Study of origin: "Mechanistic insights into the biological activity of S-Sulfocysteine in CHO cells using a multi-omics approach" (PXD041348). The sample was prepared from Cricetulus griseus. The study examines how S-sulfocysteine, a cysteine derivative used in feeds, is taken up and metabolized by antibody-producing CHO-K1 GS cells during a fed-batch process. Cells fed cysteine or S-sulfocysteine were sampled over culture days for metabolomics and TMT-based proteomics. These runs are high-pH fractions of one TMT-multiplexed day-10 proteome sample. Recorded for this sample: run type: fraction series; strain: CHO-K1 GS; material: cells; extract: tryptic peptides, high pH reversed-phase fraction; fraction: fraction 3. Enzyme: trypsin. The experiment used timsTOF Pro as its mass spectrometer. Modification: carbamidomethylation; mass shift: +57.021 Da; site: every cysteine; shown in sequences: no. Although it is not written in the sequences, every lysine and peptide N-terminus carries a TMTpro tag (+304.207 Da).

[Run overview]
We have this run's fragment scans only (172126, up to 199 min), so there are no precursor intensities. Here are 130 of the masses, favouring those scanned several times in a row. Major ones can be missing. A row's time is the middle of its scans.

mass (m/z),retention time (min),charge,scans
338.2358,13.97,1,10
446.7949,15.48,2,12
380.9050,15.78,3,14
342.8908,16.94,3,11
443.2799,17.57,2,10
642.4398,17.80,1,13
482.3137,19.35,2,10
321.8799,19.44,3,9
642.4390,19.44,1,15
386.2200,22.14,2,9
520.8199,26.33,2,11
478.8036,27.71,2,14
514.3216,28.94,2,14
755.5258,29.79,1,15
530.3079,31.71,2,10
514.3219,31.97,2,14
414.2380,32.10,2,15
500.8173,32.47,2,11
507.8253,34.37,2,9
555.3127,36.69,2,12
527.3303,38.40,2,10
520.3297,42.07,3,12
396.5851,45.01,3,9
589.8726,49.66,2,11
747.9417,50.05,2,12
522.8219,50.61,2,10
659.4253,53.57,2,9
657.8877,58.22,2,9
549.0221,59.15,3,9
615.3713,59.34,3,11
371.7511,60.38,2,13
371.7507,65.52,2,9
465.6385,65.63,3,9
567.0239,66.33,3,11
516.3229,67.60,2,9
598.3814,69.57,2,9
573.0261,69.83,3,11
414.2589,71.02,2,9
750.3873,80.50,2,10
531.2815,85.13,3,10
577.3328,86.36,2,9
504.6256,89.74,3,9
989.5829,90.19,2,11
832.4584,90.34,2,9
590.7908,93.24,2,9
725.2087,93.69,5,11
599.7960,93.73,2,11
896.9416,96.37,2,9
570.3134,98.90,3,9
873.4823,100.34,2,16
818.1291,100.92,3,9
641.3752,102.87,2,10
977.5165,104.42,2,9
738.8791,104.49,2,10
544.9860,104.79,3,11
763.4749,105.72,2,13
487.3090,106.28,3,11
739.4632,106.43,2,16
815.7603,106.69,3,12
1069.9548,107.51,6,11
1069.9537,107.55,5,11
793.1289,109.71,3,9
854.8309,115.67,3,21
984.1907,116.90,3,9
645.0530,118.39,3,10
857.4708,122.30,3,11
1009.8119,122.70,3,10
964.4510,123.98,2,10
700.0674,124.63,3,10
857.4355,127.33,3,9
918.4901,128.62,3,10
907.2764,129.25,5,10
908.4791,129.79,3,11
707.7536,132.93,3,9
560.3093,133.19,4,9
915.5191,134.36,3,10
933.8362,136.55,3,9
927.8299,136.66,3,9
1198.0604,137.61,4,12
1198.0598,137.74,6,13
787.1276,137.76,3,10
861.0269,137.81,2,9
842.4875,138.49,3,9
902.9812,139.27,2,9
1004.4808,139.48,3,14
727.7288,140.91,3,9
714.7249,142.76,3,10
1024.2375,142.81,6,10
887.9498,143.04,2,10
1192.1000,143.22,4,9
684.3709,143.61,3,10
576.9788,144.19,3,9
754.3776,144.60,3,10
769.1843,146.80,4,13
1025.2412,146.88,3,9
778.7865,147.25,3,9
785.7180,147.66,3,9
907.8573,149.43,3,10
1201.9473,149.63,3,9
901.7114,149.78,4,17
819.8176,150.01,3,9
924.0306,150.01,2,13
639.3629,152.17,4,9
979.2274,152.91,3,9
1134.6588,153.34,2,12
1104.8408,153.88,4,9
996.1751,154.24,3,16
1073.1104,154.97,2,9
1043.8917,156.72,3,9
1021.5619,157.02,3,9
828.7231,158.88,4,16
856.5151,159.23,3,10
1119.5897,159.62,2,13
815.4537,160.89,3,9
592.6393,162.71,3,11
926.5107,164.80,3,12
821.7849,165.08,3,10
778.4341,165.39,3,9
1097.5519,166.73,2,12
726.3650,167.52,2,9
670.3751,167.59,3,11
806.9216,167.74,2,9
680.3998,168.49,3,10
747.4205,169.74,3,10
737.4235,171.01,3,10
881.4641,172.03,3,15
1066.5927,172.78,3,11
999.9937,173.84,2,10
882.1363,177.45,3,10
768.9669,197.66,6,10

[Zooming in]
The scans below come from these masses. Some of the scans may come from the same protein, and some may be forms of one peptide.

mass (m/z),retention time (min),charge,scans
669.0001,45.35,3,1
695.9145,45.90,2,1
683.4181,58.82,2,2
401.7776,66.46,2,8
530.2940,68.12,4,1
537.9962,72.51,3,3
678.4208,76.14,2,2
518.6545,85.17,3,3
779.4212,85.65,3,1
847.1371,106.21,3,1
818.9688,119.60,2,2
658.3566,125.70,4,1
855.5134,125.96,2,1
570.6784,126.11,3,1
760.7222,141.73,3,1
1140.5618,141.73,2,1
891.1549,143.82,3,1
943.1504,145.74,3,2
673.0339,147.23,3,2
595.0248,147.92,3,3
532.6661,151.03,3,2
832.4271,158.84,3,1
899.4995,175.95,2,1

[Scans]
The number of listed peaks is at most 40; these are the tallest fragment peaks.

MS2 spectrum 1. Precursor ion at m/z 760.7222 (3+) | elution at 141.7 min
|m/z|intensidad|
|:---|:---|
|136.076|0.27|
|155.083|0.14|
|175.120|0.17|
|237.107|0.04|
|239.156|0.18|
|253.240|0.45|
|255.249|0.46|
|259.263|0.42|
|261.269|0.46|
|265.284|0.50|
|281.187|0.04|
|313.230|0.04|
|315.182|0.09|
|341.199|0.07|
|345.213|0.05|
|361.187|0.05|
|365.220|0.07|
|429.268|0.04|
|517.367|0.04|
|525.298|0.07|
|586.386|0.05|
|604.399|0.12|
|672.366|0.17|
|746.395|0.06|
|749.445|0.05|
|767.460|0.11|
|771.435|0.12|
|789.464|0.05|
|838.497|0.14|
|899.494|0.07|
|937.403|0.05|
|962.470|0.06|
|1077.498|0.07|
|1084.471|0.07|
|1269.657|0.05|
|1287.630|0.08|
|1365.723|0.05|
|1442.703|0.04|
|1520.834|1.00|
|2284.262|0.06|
Best match: GYFVQPTVFSNVTDDMR (prob. 90%)
From: aldehyde dehydrogenase (NAD(+)) (LOC100768367, A0A9J7FLM2)
Assigned peaks: imm Y (136.076), y1 (175.120), b2 (525.298), b3 (672.366), b4 (771.435), b5 (899.494), y8 (937.403), y9 (1084.471)
Another precursor seems to contribute: VLSYAPGPLDTDMQQLAR [z=3] - b2 (517.367), b3 (604.399), y6 (746.395), b4 (767.460), b5 (838.497), y8 (962.470), y9 (1077.498), y11 (1287.630)

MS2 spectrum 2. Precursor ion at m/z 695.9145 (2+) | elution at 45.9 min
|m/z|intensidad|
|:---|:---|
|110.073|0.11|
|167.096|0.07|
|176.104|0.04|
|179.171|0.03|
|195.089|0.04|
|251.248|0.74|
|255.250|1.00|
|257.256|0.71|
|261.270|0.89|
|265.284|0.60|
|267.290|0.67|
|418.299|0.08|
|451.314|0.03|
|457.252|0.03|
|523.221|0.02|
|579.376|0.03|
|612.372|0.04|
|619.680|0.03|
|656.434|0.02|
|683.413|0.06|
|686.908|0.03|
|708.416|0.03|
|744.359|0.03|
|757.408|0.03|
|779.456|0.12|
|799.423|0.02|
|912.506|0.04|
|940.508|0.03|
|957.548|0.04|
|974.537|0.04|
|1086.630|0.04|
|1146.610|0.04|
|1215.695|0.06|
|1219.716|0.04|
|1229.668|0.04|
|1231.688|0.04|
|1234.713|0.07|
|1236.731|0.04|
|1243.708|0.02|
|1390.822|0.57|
Best match: LGHAEQK (prob. 90%)
From: Protein RCC2 (Rcc2, A0A3L7I8Y1)
Assigned peaks: imm H (110.073), b1 (418.299), y1 (451.314), y2 (579.376), b3 (612.372), b4 (683.413), precursor-H2O^2+ (686.908), y3 (708.416), y4 (779.456), b6 (940.508), precursor (1390.822)

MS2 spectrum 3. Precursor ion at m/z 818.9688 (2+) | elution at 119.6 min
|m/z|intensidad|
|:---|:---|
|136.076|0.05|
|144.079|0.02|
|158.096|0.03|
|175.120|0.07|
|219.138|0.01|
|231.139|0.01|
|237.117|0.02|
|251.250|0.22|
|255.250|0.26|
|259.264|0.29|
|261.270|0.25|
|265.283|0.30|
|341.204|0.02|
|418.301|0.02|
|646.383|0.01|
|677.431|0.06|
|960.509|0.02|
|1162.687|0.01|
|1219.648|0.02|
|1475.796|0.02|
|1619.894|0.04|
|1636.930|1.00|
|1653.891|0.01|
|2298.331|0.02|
Best match: INNAQDLLLYR (prob. 90%)
From: TLC domain containing 1 (Tlcd1, G3IGI1)
Assigned peaks: imm Y (136.076), y1 (175.120), b1 (418.301), b3 (646.383), y5 (677.431), b6 (960.509), y10 (1219.648), precursor (1636.930)

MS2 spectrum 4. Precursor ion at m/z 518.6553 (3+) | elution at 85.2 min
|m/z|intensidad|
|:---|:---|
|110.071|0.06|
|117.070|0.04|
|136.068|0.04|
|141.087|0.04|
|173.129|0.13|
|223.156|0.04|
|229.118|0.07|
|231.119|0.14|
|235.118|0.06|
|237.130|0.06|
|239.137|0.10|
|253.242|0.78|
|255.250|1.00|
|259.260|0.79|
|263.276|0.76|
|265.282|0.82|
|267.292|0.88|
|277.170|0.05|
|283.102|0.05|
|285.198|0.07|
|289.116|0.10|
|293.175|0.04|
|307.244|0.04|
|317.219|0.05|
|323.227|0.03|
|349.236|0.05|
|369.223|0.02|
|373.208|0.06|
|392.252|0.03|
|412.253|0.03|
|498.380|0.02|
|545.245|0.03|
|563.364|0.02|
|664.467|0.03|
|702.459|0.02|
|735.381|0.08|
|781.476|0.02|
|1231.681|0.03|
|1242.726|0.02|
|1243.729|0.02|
Best match: SLDDVIKR (prob. 55%) or SIDDVIKR (prob. 30%)
Mass alone cannot separate the I and L versions.
From: aldehyde dehydrogenase (NAD(+)) (LOC100768367, A0A9J7FLM2)
Assigned peaks (best match): b1 (392.252), b4 (735.381)

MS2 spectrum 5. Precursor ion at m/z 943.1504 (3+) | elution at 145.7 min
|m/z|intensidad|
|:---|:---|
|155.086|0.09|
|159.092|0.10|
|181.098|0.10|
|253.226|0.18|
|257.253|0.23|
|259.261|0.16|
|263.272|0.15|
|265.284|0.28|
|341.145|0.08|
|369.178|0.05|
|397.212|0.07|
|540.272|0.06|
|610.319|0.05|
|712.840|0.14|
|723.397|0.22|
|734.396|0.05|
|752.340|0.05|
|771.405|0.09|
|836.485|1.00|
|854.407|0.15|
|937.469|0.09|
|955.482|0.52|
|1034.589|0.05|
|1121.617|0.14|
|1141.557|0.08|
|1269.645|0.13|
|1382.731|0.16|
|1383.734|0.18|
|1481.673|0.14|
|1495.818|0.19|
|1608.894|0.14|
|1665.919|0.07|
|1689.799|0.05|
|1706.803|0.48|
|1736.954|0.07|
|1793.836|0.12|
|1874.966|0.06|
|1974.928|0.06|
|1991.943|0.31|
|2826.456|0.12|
Best match: SMSLIPTSPQGPGEWPSPEELGAR (prob. 90%)
From: Protein Smaug-like 2 (I79_010773, G3HJD1)
Assigned peaks: imm W (159.092), internal GPGE (341.145), b3 (610.319), y13^2+ (712.840), b4 (723.397), y7 (771.405), b5 (836.485), precursor-NH3^3+ (937.469), y9 (955.482), b7 (1034.589), b8 (1121.617), y10 (1141.557), y14 (1481.673), y16-NH3 (1689.799), y16 (1706.803), y17 (1793.836), y19-NH3 (1974.928), y19 (1991.943)
Another precursor seems to contribute: GHLDNISNNLLIGAINIENGK [z=3] - b9 (1269.645), b10 (1382.731), b11 (1495.818), b12 (1608.894), b13 (1665.919), b14 (1736.954)

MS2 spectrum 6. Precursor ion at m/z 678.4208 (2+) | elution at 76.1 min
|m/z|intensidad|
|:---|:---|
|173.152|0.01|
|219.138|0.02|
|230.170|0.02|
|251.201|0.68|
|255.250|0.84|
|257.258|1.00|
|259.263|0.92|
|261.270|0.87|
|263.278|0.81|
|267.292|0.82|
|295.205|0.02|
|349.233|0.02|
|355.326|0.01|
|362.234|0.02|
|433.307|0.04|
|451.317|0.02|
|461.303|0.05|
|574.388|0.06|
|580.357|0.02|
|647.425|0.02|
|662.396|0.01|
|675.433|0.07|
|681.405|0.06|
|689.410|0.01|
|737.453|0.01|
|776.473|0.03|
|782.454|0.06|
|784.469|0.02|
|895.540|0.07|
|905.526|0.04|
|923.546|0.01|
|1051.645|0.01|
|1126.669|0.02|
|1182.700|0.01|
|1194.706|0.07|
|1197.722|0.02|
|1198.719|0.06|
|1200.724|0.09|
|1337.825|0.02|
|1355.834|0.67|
Best match: GVLTTEK (prob. 90%)
From: Golgi phosphoprotein 3 (Golph3, A0A8C2LMU6)
Assigned peaks: b1 (362.234), a2 (433.307), y1 (451.317), b2 (461.303), b3 (574.388), y2 (580.357), b4 (675.433), y3 (681.405), b5 (776.473), y4 (782.454), y5 (895.540), b6 (905.526), precursor (1355.834)

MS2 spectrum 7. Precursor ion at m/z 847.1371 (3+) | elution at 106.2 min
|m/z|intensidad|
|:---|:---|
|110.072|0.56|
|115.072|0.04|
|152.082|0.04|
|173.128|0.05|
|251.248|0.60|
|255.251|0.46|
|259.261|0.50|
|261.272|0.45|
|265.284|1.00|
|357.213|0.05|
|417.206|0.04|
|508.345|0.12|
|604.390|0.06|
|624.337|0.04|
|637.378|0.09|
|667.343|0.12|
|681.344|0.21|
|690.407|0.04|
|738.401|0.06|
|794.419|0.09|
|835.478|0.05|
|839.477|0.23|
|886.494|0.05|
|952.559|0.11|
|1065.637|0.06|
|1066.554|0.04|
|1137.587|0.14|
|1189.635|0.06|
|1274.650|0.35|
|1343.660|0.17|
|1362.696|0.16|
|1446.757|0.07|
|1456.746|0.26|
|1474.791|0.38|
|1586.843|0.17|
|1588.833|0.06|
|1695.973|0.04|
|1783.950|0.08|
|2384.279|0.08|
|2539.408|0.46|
Best match: TVVSGSCAAHSLLITTEGK (prob. 99%)
From: Protein RCC2 (Rcc2, A0A3L7I8Y1)
Assigned peaks: imm H (110.072), y2 (508.345), b3 (604.390), y3 (637.378), b11^2+ (681.344), b13^2+ (794.419), b6 (835.478), y5 (839.477), y6 (952.559), y7 (1065.637), b8 (1066.554), b9 (1137.587), b10 (1274.650), b11-H2O (1343.660), a12 (1446.757), b12-H2O (1456.746), b12 (1474.791), b15-H2O (1783.950), precursor (2539.408)

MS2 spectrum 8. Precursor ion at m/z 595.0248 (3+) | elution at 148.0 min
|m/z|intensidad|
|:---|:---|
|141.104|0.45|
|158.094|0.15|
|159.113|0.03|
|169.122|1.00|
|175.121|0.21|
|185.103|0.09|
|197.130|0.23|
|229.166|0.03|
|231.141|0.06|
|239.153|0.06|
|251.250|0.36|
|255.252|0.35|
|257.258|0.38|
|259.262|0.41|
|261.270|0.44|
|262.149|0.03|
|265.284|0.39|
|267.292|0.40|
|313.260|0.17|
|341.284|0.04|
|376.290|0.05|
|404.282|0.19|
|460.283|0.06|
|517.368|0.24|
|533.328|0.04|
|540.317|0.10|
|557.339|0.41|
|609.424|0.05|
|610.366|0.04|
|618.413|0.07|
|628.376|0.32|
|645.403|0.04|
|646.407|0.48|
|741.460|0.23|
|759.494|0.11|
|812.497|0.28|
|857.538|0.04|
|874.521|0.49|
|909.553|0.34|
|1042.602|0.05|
Best match: VLELDPALAPVVSR (prob. 99%)
From: AH receptor-interacting protein (Aip, G3I3Z1)
Assigned peaks: y1-NH3 (158.094), y1 (175.121), internal PV (197.130), y2 (262.149), a1 (376.290), b1 (404.282), y4 (460.283), b2 (517.368), y5-NH3 (540.317), y5 (557.339), y6-H2O (610.366), a3 (618.413), y6 (628.376), b3 (646.407), y7 (741.460), b4 (759.494), y8 (812.497), b5 (874.521), y9 (909.553), b7 (1042.602)

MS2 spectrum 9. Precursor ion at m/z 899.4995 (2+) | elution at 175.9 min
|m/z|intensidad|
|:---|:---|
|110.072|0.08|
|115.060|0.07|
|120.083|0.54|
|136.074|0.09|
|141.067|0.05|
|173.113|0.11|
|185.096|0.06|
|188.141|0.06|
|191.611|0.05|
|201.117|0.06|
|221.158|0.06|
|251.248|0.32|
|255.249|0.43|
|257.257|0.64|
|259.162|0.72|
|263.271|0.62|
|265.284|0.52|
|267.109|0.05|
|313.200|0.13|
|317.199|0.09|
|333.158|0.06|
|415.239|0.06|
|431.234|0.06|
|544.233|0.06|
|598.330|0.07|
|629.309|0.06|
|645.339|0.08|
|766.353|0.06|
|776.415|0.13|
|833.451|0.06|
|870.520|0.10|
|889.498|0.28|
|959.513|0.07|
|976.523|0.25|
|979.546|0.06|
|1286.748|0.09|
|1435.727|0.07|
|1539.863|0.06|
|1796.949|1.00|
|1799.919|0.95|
Best match: no peptide assigned

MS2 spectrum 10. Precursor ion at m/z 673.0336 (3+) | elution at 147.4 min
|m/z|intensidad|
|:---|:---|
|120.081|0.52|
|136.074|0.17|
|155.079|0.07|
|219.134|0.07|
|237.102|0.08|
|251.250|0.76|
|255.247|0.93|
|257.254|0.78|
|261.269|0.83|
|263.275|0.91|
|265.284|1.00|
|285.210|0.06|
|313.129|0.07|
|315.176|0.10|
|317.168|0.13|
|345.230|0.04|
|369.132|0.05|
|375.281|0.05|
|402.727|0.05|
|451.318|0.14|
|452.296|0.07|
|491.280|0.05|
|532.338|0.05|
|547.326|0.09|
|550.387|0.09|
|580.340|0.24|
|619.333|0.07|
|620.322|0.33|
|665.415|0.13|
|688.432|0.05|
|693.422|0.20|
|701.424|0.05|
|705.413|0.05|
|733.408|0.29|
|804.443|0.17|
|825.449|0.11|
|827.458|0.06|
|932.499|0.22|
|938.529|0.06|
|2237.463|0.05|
Best match: EGEIAQFLCDVK (prob. 99%)
From: AH receptor-interacting protein (Aip, G3I3Z1)
Assigned peaks: imm F (120.081), y1 (451.318), b2 (491.280), y2 (550.387), b3 (620.322), y3 (665.415), a4 (705.413), b4 (733.408), b5 (804.443), y4 (825.449), b6 (932.499), y5 (938.529)

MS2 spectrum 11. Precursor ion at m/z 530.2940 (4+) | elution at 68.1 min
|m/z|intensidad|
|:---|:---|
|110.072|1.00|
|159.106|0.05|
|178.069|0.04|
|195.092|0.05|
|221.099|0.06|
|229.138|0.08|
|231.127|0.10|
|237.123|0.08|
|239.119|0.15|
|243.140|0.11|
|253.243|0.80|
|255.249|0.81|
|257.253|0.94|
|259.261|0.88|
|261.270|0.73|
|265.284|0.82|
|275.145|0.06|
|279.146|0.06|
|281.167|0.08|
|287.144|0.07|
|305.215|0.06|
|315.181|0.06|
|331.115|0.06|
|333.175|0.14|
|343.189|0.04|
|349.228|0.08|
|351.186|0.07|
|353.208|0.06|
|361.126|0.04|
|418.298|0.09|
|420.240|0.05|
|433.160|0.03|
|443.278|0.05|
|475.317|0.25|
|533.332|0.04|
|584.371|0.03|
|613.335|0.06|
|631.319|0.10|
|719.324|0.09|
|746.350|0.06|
Best match: LGHAEQKDEMVPR (prob. 90%)
From: Protein RCC2 (Rcc2, A0A3L7I8Y1)
Assigned peaks: imm H (110.072), intact tag (305.215), b1 (418.298), b2 (475.317), y5 (631.319), y6 (746.350)

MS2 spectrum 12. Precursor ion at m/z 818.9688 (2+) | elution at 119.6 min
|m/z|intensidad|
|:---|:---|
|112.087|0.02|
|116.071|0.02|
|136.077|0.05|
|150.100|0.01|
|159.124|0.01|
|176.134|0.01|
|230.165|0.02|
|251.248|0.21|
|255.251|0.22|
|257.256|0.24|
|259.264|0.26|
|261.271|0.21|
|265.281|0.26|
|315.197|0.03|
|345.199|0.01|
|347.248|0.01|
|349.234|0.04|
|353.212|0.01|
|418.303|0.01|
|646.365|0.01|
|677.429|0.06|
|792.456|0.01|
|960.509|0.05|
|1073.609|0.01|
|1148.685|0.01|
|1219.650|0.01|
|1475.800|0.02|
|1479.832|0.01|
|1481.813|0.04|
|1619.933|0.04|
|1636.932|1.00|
Same precursor as scan 3 and at about the same time. The peaks in common include that scan's b1, b6, y5 and y10.
Best match: INNAQDLLLYR (prob. 90%)
From: TLC domain containing 1 (Tlcd1, G3IGI1)
Assigned peaks: imm R-NH3 (112.087), imm Y (136.077), b1 (418.303), y5 (677.429), y6 (792.456), b6 (960.509), b7 (1073.609), y10 (1219.650), precursor (1636.932)

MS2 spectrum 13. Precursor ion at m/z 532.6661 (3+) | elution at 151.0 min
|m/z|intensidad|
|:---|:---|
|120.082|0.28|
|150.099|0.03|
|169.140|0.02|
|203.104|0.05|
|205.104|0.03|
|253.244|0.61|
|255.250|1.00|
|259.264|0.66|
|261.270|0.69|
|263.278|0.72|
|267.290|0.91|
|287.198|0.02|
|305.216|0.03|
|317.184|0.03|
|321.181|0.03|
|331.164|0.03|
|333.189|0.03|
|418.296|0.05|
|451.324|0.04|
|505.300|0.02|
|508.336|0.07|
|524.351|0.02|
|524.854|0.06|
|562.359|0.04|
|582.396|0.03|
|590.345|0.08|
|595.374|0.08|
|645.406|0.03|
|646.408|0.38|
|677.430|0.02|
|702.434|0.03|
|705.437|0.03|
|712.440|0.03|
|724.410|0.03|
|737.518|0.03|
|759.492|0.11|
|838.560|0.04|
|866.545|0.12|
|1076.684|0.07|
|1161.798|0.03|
Best match: ILDLIESGK (prob. 90%)
From: aldehyde dehydrogenase (NAD(+)) (LOC100768367, A0A9J7FLM2)
Assigned peaks: intact tag (305.216), b1 (418.296), y1 (451.324), y2 (508.336), y3 (595.374), b3 (646.408), y4 (724.410), b4 (759.492)

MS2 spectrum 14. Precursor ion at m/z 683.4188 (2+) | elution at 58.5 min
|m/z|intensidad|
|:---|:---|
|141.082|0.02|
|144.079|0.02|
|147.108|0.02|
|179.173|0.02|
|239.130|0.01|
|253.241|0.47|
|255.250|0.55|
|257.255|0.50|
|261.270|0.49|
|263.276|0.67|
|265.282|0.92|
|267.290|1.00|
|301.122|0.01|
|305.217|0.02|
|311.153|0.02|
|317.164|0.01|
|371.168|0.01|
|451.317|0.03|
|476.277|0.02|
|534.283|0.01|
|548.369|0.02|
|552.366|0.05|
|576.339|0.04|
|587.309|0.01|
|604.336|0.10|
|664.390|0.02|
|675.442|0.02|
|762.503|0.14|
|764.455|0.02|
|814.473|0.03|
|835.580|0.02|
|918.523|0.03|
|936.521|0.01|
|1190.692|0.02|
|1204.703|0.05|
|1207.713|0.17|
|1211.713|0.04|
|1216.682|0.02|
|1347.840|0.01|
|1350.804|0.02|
Best match: NGQPITK (prob. 50%)
From: Protein RCC2 (Rcc2, A0A3L7I8Y1), if the peptide is right
Assigned peaks: y1 (451.317), b2 (476.277), y2 (552.366), a3 (576.339), b3-NH3 (587.309), b3 (604.336), y4 (762.503), b5 (814.473)

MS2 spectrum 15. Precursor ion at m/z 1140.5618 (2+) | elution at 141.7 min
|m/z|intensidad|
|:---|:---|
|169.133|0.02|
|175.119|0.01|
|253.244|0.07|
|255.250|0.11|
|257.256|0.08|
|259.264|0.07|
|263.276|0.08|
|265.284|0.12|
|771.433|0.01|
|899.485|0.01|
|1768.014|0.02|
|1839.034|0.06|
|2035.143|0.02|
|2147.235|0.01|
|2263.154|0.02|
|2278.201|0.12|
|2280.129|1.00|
Same neutral mass as scan 1, in a different charge state and at about the same time. Shared peaks include that scan's b4, b5 and y1.
Best match: GYFVQPTVFSNVTDDMR (prob. 60%)
From: aldehyde dehydrogenase (NAD(+)) (LOC100768367, A0A9J7FLM2), if the peptide is right
Assigned peaks: y1 (175.119), b4 (771.433), b5 (899.485), precursor (2280.129)

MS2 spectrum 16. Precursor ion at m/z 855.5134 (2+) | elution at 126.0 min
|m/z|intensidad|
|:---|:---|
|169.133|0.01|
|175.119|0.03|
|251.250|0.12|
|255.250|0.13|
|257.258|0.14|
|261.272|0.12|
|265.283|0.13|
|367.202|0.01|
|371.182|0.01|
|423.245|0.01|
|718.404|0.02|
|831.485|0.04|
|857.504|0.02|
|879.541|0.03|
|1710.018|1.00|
Best match: DGQILPVPNVVVR (prob. 90%)
From: Protein RCC2 (Rcc2, A0A3L7I8Y1)
Assigned peaks: y1 (175.119), b4 (718.404), b5 (831.485), y8 (879.541), precursor (1710.018)

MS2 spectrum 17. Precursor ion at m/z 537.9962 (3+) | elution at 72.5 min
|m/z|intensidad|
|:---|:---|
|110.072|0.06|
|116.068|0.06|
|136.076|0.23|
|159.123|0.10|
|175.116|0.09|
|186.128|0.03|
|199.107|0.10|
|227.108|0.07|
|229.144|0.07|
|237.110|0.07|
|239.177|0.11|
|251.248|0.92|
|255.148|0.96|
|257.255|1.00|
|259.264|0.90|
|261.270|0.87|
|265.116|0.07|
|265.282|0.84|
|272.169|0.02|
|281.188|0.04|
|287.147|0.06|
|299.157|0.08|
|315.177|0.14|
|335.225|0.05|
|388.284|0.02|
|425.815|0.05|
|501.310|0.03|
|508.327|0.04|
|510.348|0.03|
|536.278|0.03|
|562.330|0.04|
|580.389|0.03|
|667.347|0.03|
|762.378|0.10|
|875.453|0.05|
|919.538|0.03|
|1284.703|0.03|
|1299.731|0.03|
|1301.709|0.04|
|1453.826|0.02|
Best match: KLPEYTPR (prob. 99%)
From: Protein RCC2 (Rcc2, A0A3L7I8Y1)
Assigned peaks: imm Y (136.076), y1 (175.116), y2 (272.169), y4 (536.278), y6 (762.378), y7 (875.453)

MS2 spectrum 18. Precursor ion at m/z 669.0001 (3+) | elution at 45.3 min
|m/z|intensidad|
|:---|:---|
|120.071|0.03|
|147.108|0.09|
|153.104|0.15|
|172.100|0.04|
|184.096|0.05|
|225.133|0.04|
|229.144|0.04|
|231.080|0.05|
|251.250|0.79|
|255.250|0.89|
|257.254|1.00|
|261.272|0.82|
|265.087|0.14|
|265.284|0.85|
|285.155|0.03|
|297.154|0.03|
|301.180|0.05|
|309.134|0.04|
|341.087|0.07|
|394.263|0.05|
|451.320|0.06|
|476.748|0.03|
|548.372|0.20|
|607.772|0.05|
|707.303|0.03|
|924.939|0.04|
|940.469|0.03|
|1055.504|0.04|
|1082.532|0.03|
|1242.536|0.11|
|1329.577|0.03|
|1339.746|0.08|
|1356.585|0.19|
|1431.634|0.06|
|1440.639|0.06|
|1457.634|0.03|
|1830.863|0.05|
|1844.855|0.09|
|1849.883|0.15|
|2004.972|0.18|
Best match: RSECNMCNTPK (prob. 90%)
From: Zinc finger Ran-binding domain-containing protein 2 (Zranb2, A0A8C2MLL7)
Assigned peaks: y1 (451.320), y2 (548.372), b7 (1242.536), b8 (1356.585), y9-NH3 (1440.639), b9 (1457.634)

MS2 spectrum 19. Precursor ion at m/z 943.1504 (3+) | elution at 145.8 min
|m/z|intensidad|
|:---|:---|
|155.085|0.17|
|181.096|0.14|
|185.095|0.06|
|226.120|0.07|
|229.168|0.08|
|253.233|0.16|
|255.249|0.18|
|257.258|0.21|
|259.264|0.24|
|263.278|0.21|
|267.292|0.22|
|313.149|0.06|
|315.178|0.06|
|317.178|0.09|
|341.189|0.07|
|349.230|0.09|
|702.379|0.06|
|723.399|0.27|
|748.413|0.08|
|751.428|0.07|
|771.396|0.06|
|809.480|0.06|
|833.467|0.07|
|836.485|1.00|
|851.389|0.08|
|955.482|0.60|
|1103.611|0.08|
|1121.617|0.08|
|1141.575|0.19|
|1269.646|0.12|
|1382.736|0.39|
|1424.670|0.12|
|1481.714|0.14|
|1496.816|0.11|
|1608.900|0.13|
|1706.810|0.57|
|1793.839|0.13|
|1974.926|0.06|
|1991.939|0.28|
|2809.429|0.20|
Same precursor as scan 5 and at about the same time. The peaks in common include scan 5's b4, b5, b8, y7, y9, y16, y17 and y19.
Best match: SMSLIPTSPQGPGEWPSPEELGAR (prob. 90%)
From: Protein Smaug-like 2 (I79_010773, G3HJD1)
Assigned peaks: internal PQ (226.120), internal SPQ (313.149), b4 (723.399), y7 (771.396), b5 (836.485), y9 (955.482), b8-H2O (1103.611), b8 (1121.617), y13 (1424.670), y16 (1706.810), y17 (1793.839), y19-NH3 (1974.926), y19 (1991.939)
Another precursor seems to contribute: GHLDNISNNLLIGAINIENGK [z=3] - y4 (751.428), b9 (1269.646), b10 (1382.736), b12 (1608.900)

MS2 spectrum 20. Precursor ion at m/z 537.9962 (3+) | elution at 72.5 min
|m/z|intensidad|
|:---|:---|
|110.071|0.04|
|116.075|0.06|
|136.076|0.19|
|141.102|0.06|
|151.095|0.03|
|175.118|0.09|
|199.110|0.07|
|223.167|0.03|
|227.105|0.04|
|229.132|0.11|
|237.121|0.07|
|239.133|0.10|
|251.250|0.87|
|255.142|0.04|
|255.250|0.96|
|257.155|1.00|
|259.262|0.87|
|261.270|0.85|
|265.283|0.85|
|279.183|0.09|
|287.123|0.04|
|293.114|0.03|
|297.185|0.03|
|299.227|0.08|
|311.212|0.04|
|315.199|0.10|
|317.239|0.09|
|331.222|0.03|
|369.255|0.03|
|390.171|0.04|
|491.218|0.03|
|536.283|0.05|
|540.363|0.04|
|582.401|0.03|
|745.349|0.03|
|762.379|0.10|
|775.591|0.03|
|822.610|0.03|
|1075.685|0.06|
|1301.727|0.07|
Same precursor as scan 17 and at about the same time. The peaks in common include that scan's y1, y4 and y6.
Best match: KLPEYTPR (prob. 90%)
From: Protein RCC2 (Rcc2, A0A3L7I8Y1)
Assigned peaks: imm Y (136.076), y1 (175.118), y2-NH3 (255.142), b1^2+ (369.255), y4 (536.283), y6-NH3 (745.349), y6 (762.379), a2 (822.610)

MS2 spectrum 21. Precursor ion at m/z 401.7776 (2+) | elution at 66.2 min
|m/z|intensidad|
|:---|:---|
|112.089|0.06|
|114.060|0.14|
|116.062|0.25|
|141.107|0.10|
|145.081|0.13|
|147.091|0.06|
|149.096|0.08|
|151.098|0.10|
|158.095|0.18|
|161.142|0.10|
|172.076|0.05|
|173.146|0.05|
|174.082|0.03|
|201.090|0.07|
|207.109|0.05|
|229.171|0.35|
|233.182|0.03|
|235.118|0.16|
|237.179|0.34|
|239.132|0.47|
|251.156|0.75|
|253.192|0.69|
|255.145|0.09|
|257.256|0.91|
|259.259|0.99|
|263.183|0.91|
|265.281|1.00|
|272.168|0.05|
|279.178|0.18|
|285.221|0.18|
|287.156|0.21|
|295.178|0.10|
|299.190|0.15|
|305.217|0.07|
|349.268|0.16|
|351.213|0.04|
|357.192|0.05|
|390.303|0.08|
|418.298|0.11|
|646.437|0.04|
Best match: not identified

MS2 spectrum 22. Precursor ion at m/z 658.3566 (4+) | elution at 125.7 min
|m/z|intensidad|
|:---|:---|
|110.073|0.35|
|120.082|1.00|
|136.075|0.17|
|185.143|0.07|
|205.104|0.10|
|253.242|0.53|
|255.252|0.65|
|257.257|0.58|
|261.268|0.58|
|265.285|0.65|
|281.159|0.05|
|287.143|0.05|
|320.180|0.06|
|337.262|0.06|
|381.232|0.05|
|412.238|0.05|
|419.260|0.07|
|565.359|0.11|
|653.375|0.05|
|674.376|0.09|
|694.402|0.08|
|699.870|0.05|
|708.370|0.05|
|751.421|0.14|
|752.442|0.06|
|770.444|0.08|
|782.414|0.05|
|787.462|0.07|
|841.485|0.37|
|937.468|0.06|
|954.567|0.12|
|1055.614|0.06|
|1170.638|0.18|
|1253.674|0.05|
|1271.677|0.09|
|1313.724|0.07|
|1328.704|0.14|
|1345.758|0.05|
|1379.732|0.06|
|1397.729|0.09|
Best match: NHTLALTDTGSVFAFGENK (prob. 99%)
From: Protein RCC2 (Rcc2, A0A3L7I8Y1)
Assigned peaks: imm H (110.073), imm F (120.082), b3-H2O^2+ (320.180), b5-H2O^2+ (412.238), b1 (419.260), y2 (565.359), y3 (694.402), b11-NH3^2+ (699.870), b11^2+ (708.370), y4 (751.421), b4-H2O (752.442), b4 (770.444), b5 (841.485), b6 (954.567), b7 (1055.614), b8 (1170.638), b9-H2O (1253.674), b9 (1271.677), b10 (1328.704), b11-H2O (1397.729)

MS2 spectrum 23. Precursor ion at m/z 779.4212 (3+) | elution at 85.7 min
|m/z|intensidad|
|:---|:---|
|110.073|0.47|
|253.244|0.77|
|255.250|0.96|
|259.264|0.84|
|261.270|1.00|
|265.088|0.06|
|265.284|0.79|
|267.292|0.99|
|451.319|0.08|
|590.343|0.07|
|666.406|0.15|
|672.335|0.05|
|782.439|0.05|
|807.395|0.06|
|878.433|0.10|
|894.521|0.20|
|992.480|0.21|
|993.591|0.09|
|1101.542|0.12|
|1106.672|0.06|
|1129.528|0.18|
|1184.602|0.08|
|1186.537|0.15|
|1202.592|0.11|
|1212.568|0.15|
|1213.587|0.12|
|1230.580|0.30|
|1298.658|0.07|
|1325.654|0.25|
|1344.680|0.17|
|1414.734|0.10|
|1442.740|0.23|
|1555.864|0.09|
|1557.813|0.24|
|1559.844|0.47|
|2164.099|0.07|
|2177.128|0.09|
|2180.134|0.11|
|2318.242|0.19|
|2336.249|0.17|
Best match: DVACGANHTLVLDSQK (prob. 99%)
From: Protein RCC2 (Rcc2, A0A3L7I8Y1)
Assigned peaks: imm H (110.073), y1 (451.319), b3 (590.343), y3 (666.406), b10^2+ (672.335), b5 (807.395), b6 (878.433), y5 (894.521), b7 (992.480), y6 (993.591), a8 (1101.542), y7 (1106.672), b8 (1129.528), a9 (1202.592), b9-H2O (1212.568), b9 (1230.580), b10-H2O (1325.654), a11 (1414.734), b11 (1442.740), precursor (2336.249)

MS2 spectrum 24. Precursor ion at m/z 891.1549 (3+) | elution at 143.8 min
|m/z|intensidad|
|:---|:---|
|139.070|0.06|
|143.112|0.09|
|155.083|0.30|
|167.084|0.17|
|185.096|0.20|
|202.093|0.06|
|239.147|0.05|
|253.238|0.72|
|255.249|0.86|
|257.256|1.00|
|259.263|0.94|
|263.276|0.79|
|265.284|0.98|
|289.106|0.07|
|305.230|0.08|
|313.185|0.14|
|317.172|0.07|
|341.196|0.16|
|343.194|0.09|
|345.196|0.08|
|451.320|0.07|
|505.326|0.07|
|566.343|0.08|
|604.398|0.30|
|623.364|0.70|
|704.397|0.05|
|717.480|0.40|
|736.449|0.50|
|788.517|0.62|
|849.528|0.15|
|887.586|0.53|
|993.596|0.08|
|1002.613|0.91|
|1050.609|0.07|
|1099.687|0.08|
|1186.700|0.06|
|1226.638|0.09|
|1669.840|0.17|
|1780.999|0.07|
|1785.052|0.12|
Best match: LSVLAVDPSSCTSGGSLLGDK (prob. 99%)
From: Methylmalonic aciduria (cobalamin deficiency) type A (Mmaa, G3H9G9)
Assigned peaks: y1 (451.320), b2 (505.326), y2 (566.343), b3 (604.398), y3 (623.364), b4 (717.480), y4 (736.449), b5 (788.517), y5 (849.528), b6 (887.586), y7 (993.596), b7 (1002.613), y8 (1050.609), b9 (1186.700), y14 (1669.840)

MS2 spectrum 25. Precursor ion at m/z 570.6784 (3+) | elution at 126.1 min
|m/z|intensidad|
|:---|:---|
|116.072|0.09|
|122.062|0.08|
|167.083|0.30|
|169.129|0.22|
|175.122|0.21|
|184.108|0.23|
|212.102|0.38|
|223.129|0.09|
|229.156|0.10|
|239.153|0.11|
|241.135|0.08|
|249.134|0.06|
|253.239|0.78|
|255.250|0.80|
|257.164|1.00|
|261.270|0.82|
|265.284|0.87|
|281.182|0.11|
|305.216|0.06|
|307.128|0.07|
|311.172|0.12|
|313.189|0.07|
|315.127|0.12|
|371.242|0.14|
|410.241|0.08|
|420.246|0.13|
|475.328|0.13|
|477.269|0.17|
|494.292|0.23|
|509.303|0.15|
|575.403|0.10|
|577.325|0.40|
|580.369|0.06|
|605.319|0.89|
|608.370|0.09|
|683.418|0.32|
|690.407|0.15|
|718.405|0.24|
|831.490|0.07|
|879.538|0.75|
Same neutral mass as scan 16, at another charge and at about the same time. Shared peaks include scan 16's b4, b5, y1 and y8.
Best match: DGQILPVPNVVVR (prob. 99%)
From: Protein RCC2 (Rcc2, A0A3L7I8Y1)
Assigned peaks: y1 (175.122), y2-NH3 (257.164), intact tag (305.216), internal VPN (311.172), internal NVV (313.189), internal VPNV (410.241), b1 (420.246), b2 (477.269), a3 (577.325), b3 (605.319), y6 (683.418), a4 (690.407), b4 (718.405), b5 (831.490), y8 (879.538)

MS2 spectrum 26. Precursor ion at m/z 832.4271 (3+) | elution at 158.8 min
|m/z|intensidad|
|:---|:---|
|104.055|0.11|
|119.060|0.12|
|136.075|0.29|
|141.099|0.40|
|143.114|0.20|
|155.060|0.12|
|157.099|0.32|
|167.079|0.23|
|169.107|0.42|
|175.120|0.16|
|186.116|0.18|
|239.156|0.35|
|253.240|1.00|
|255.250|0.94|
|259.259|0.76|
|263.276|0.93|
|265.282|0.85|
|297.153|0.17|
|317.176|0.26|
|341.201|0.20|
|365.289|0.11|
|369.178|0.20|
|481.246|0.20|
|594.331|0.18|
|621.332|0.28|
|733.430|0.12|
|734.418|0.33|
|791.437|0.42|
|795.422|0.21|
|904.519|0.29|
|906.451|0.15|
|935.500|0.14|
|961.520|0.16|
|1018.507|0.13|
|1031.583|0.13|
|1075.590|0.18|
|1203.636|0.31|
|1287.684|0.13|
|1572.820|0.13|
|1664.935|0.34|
Best match: MGQLGLGNQTDAVPSPAQIMY (prob. 90%)
From: Protein RCC2 (Rcc2, A0A3L7I8Y1)
Assigned peaks: imm M (104.055), imm Y (136.075), internal PAQ (297.153), b3 (621.332), b4 (734.418), b5 (791.437), b6 (904.519), y8 (906.451), b8 (1075.590), b9 (1203.636), b10-NH3 (1287.684), b13-NH3 (1572.820)

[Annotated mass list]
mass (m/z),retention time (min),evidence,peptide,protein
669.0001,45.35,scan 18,RSECNMCNTPK,Zranb2
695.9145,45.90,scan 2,LGHAEQK,Rcc2
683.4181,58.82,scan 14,NGQPITK (uncertain),"Rcc2, if the peptide is right"
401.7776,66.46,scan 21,unknown,-
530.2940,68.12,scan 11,LGHAEQKDEMVPR,Rcc2
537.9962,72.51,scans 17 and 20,KLPEYTPR,Rcc2
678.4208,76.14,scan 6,GVLTTEK,Golph3
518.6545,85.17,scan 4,SLDDVIKR (I or L uncertain),aldehyde dehydrogenase (NAD(+)) (A0A9J7FLM2)
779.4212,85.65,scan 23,DVACGANHTLVLDSQK,Rcc2
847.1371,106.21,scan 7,TVVSGSCAAHSLLITTEGK,Rcc2
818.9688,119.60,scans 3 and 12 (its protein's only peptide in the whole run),INNAQDLLLYR,Tlcd1 (rests on one peptide)
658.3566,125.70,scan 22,NHTLALTDTGSVFAFGENK,Rcc2
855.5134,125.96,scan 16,DGQILPVPNVVVR,Rcc2
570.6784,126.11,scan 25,DGQILPVPNVVVR,Rcc2
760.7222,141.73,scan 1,GYFVQPTVFSNVTDDMR,aldehyde dehydrogenase (NAD(+)) (A0A9J7FLM2)
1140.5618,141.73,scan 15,GYFVQPTVFSNVTDDMR (uncertain),"aldehyde dehydrogenase (NAD(+)) (A0A9J7FLM2), if the peptide is right"
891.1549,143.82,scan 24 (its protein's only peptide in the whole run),LSVLAVDPSSCTSGGSLLGDK,Mmaa (rests on one peptide)
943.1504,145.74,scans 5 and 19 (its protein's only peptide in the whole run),SMSLIPTSPQGPGEWPSPEELGAR,Protein Smaug-like 2 (G3HJD1) (rests on one peptide)
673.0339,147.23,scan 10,EGEIAQFLCDVK,Aip
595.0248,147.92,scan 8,VLELDPALAPVVSR,Aip
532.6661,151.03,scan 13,ILDLIESGK,aldehyde dehydrogenase (NAD(+)) (A0A9J7FLM2)
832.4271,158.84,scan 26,MGQLGLGNQTDAVPSPAQIMY,Rcc2
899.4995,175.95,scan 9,unknown,-

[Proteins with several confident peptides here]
- Scans 1, 4 and 13: 3 peptides of aldehyde dehydrogenase (NAD(+)) (LOC100768367, A0A9J7FLM2). These scans cover residues 381-389, 406-422 and 440-447 of its 528 residues. Scan 15 may belong here too.
- Scans 2, 7, 11, 16, 17, 20, 22, 23, 25 and 26: 8 peptides of Protein RCC2 (Rcc2, A0A3L7I8Y1). These scans cover residues 150-168, 210-249, 319-347, 360-372 and 511-518 of its 520 residues. Scan 14 may belong here too.
- Scans 8 and 10: 2 peptides of AH receptor-interacting protein (Aip, G3I3Z1). These scans cover residues 82-93 and 291-304 of its 330 residues.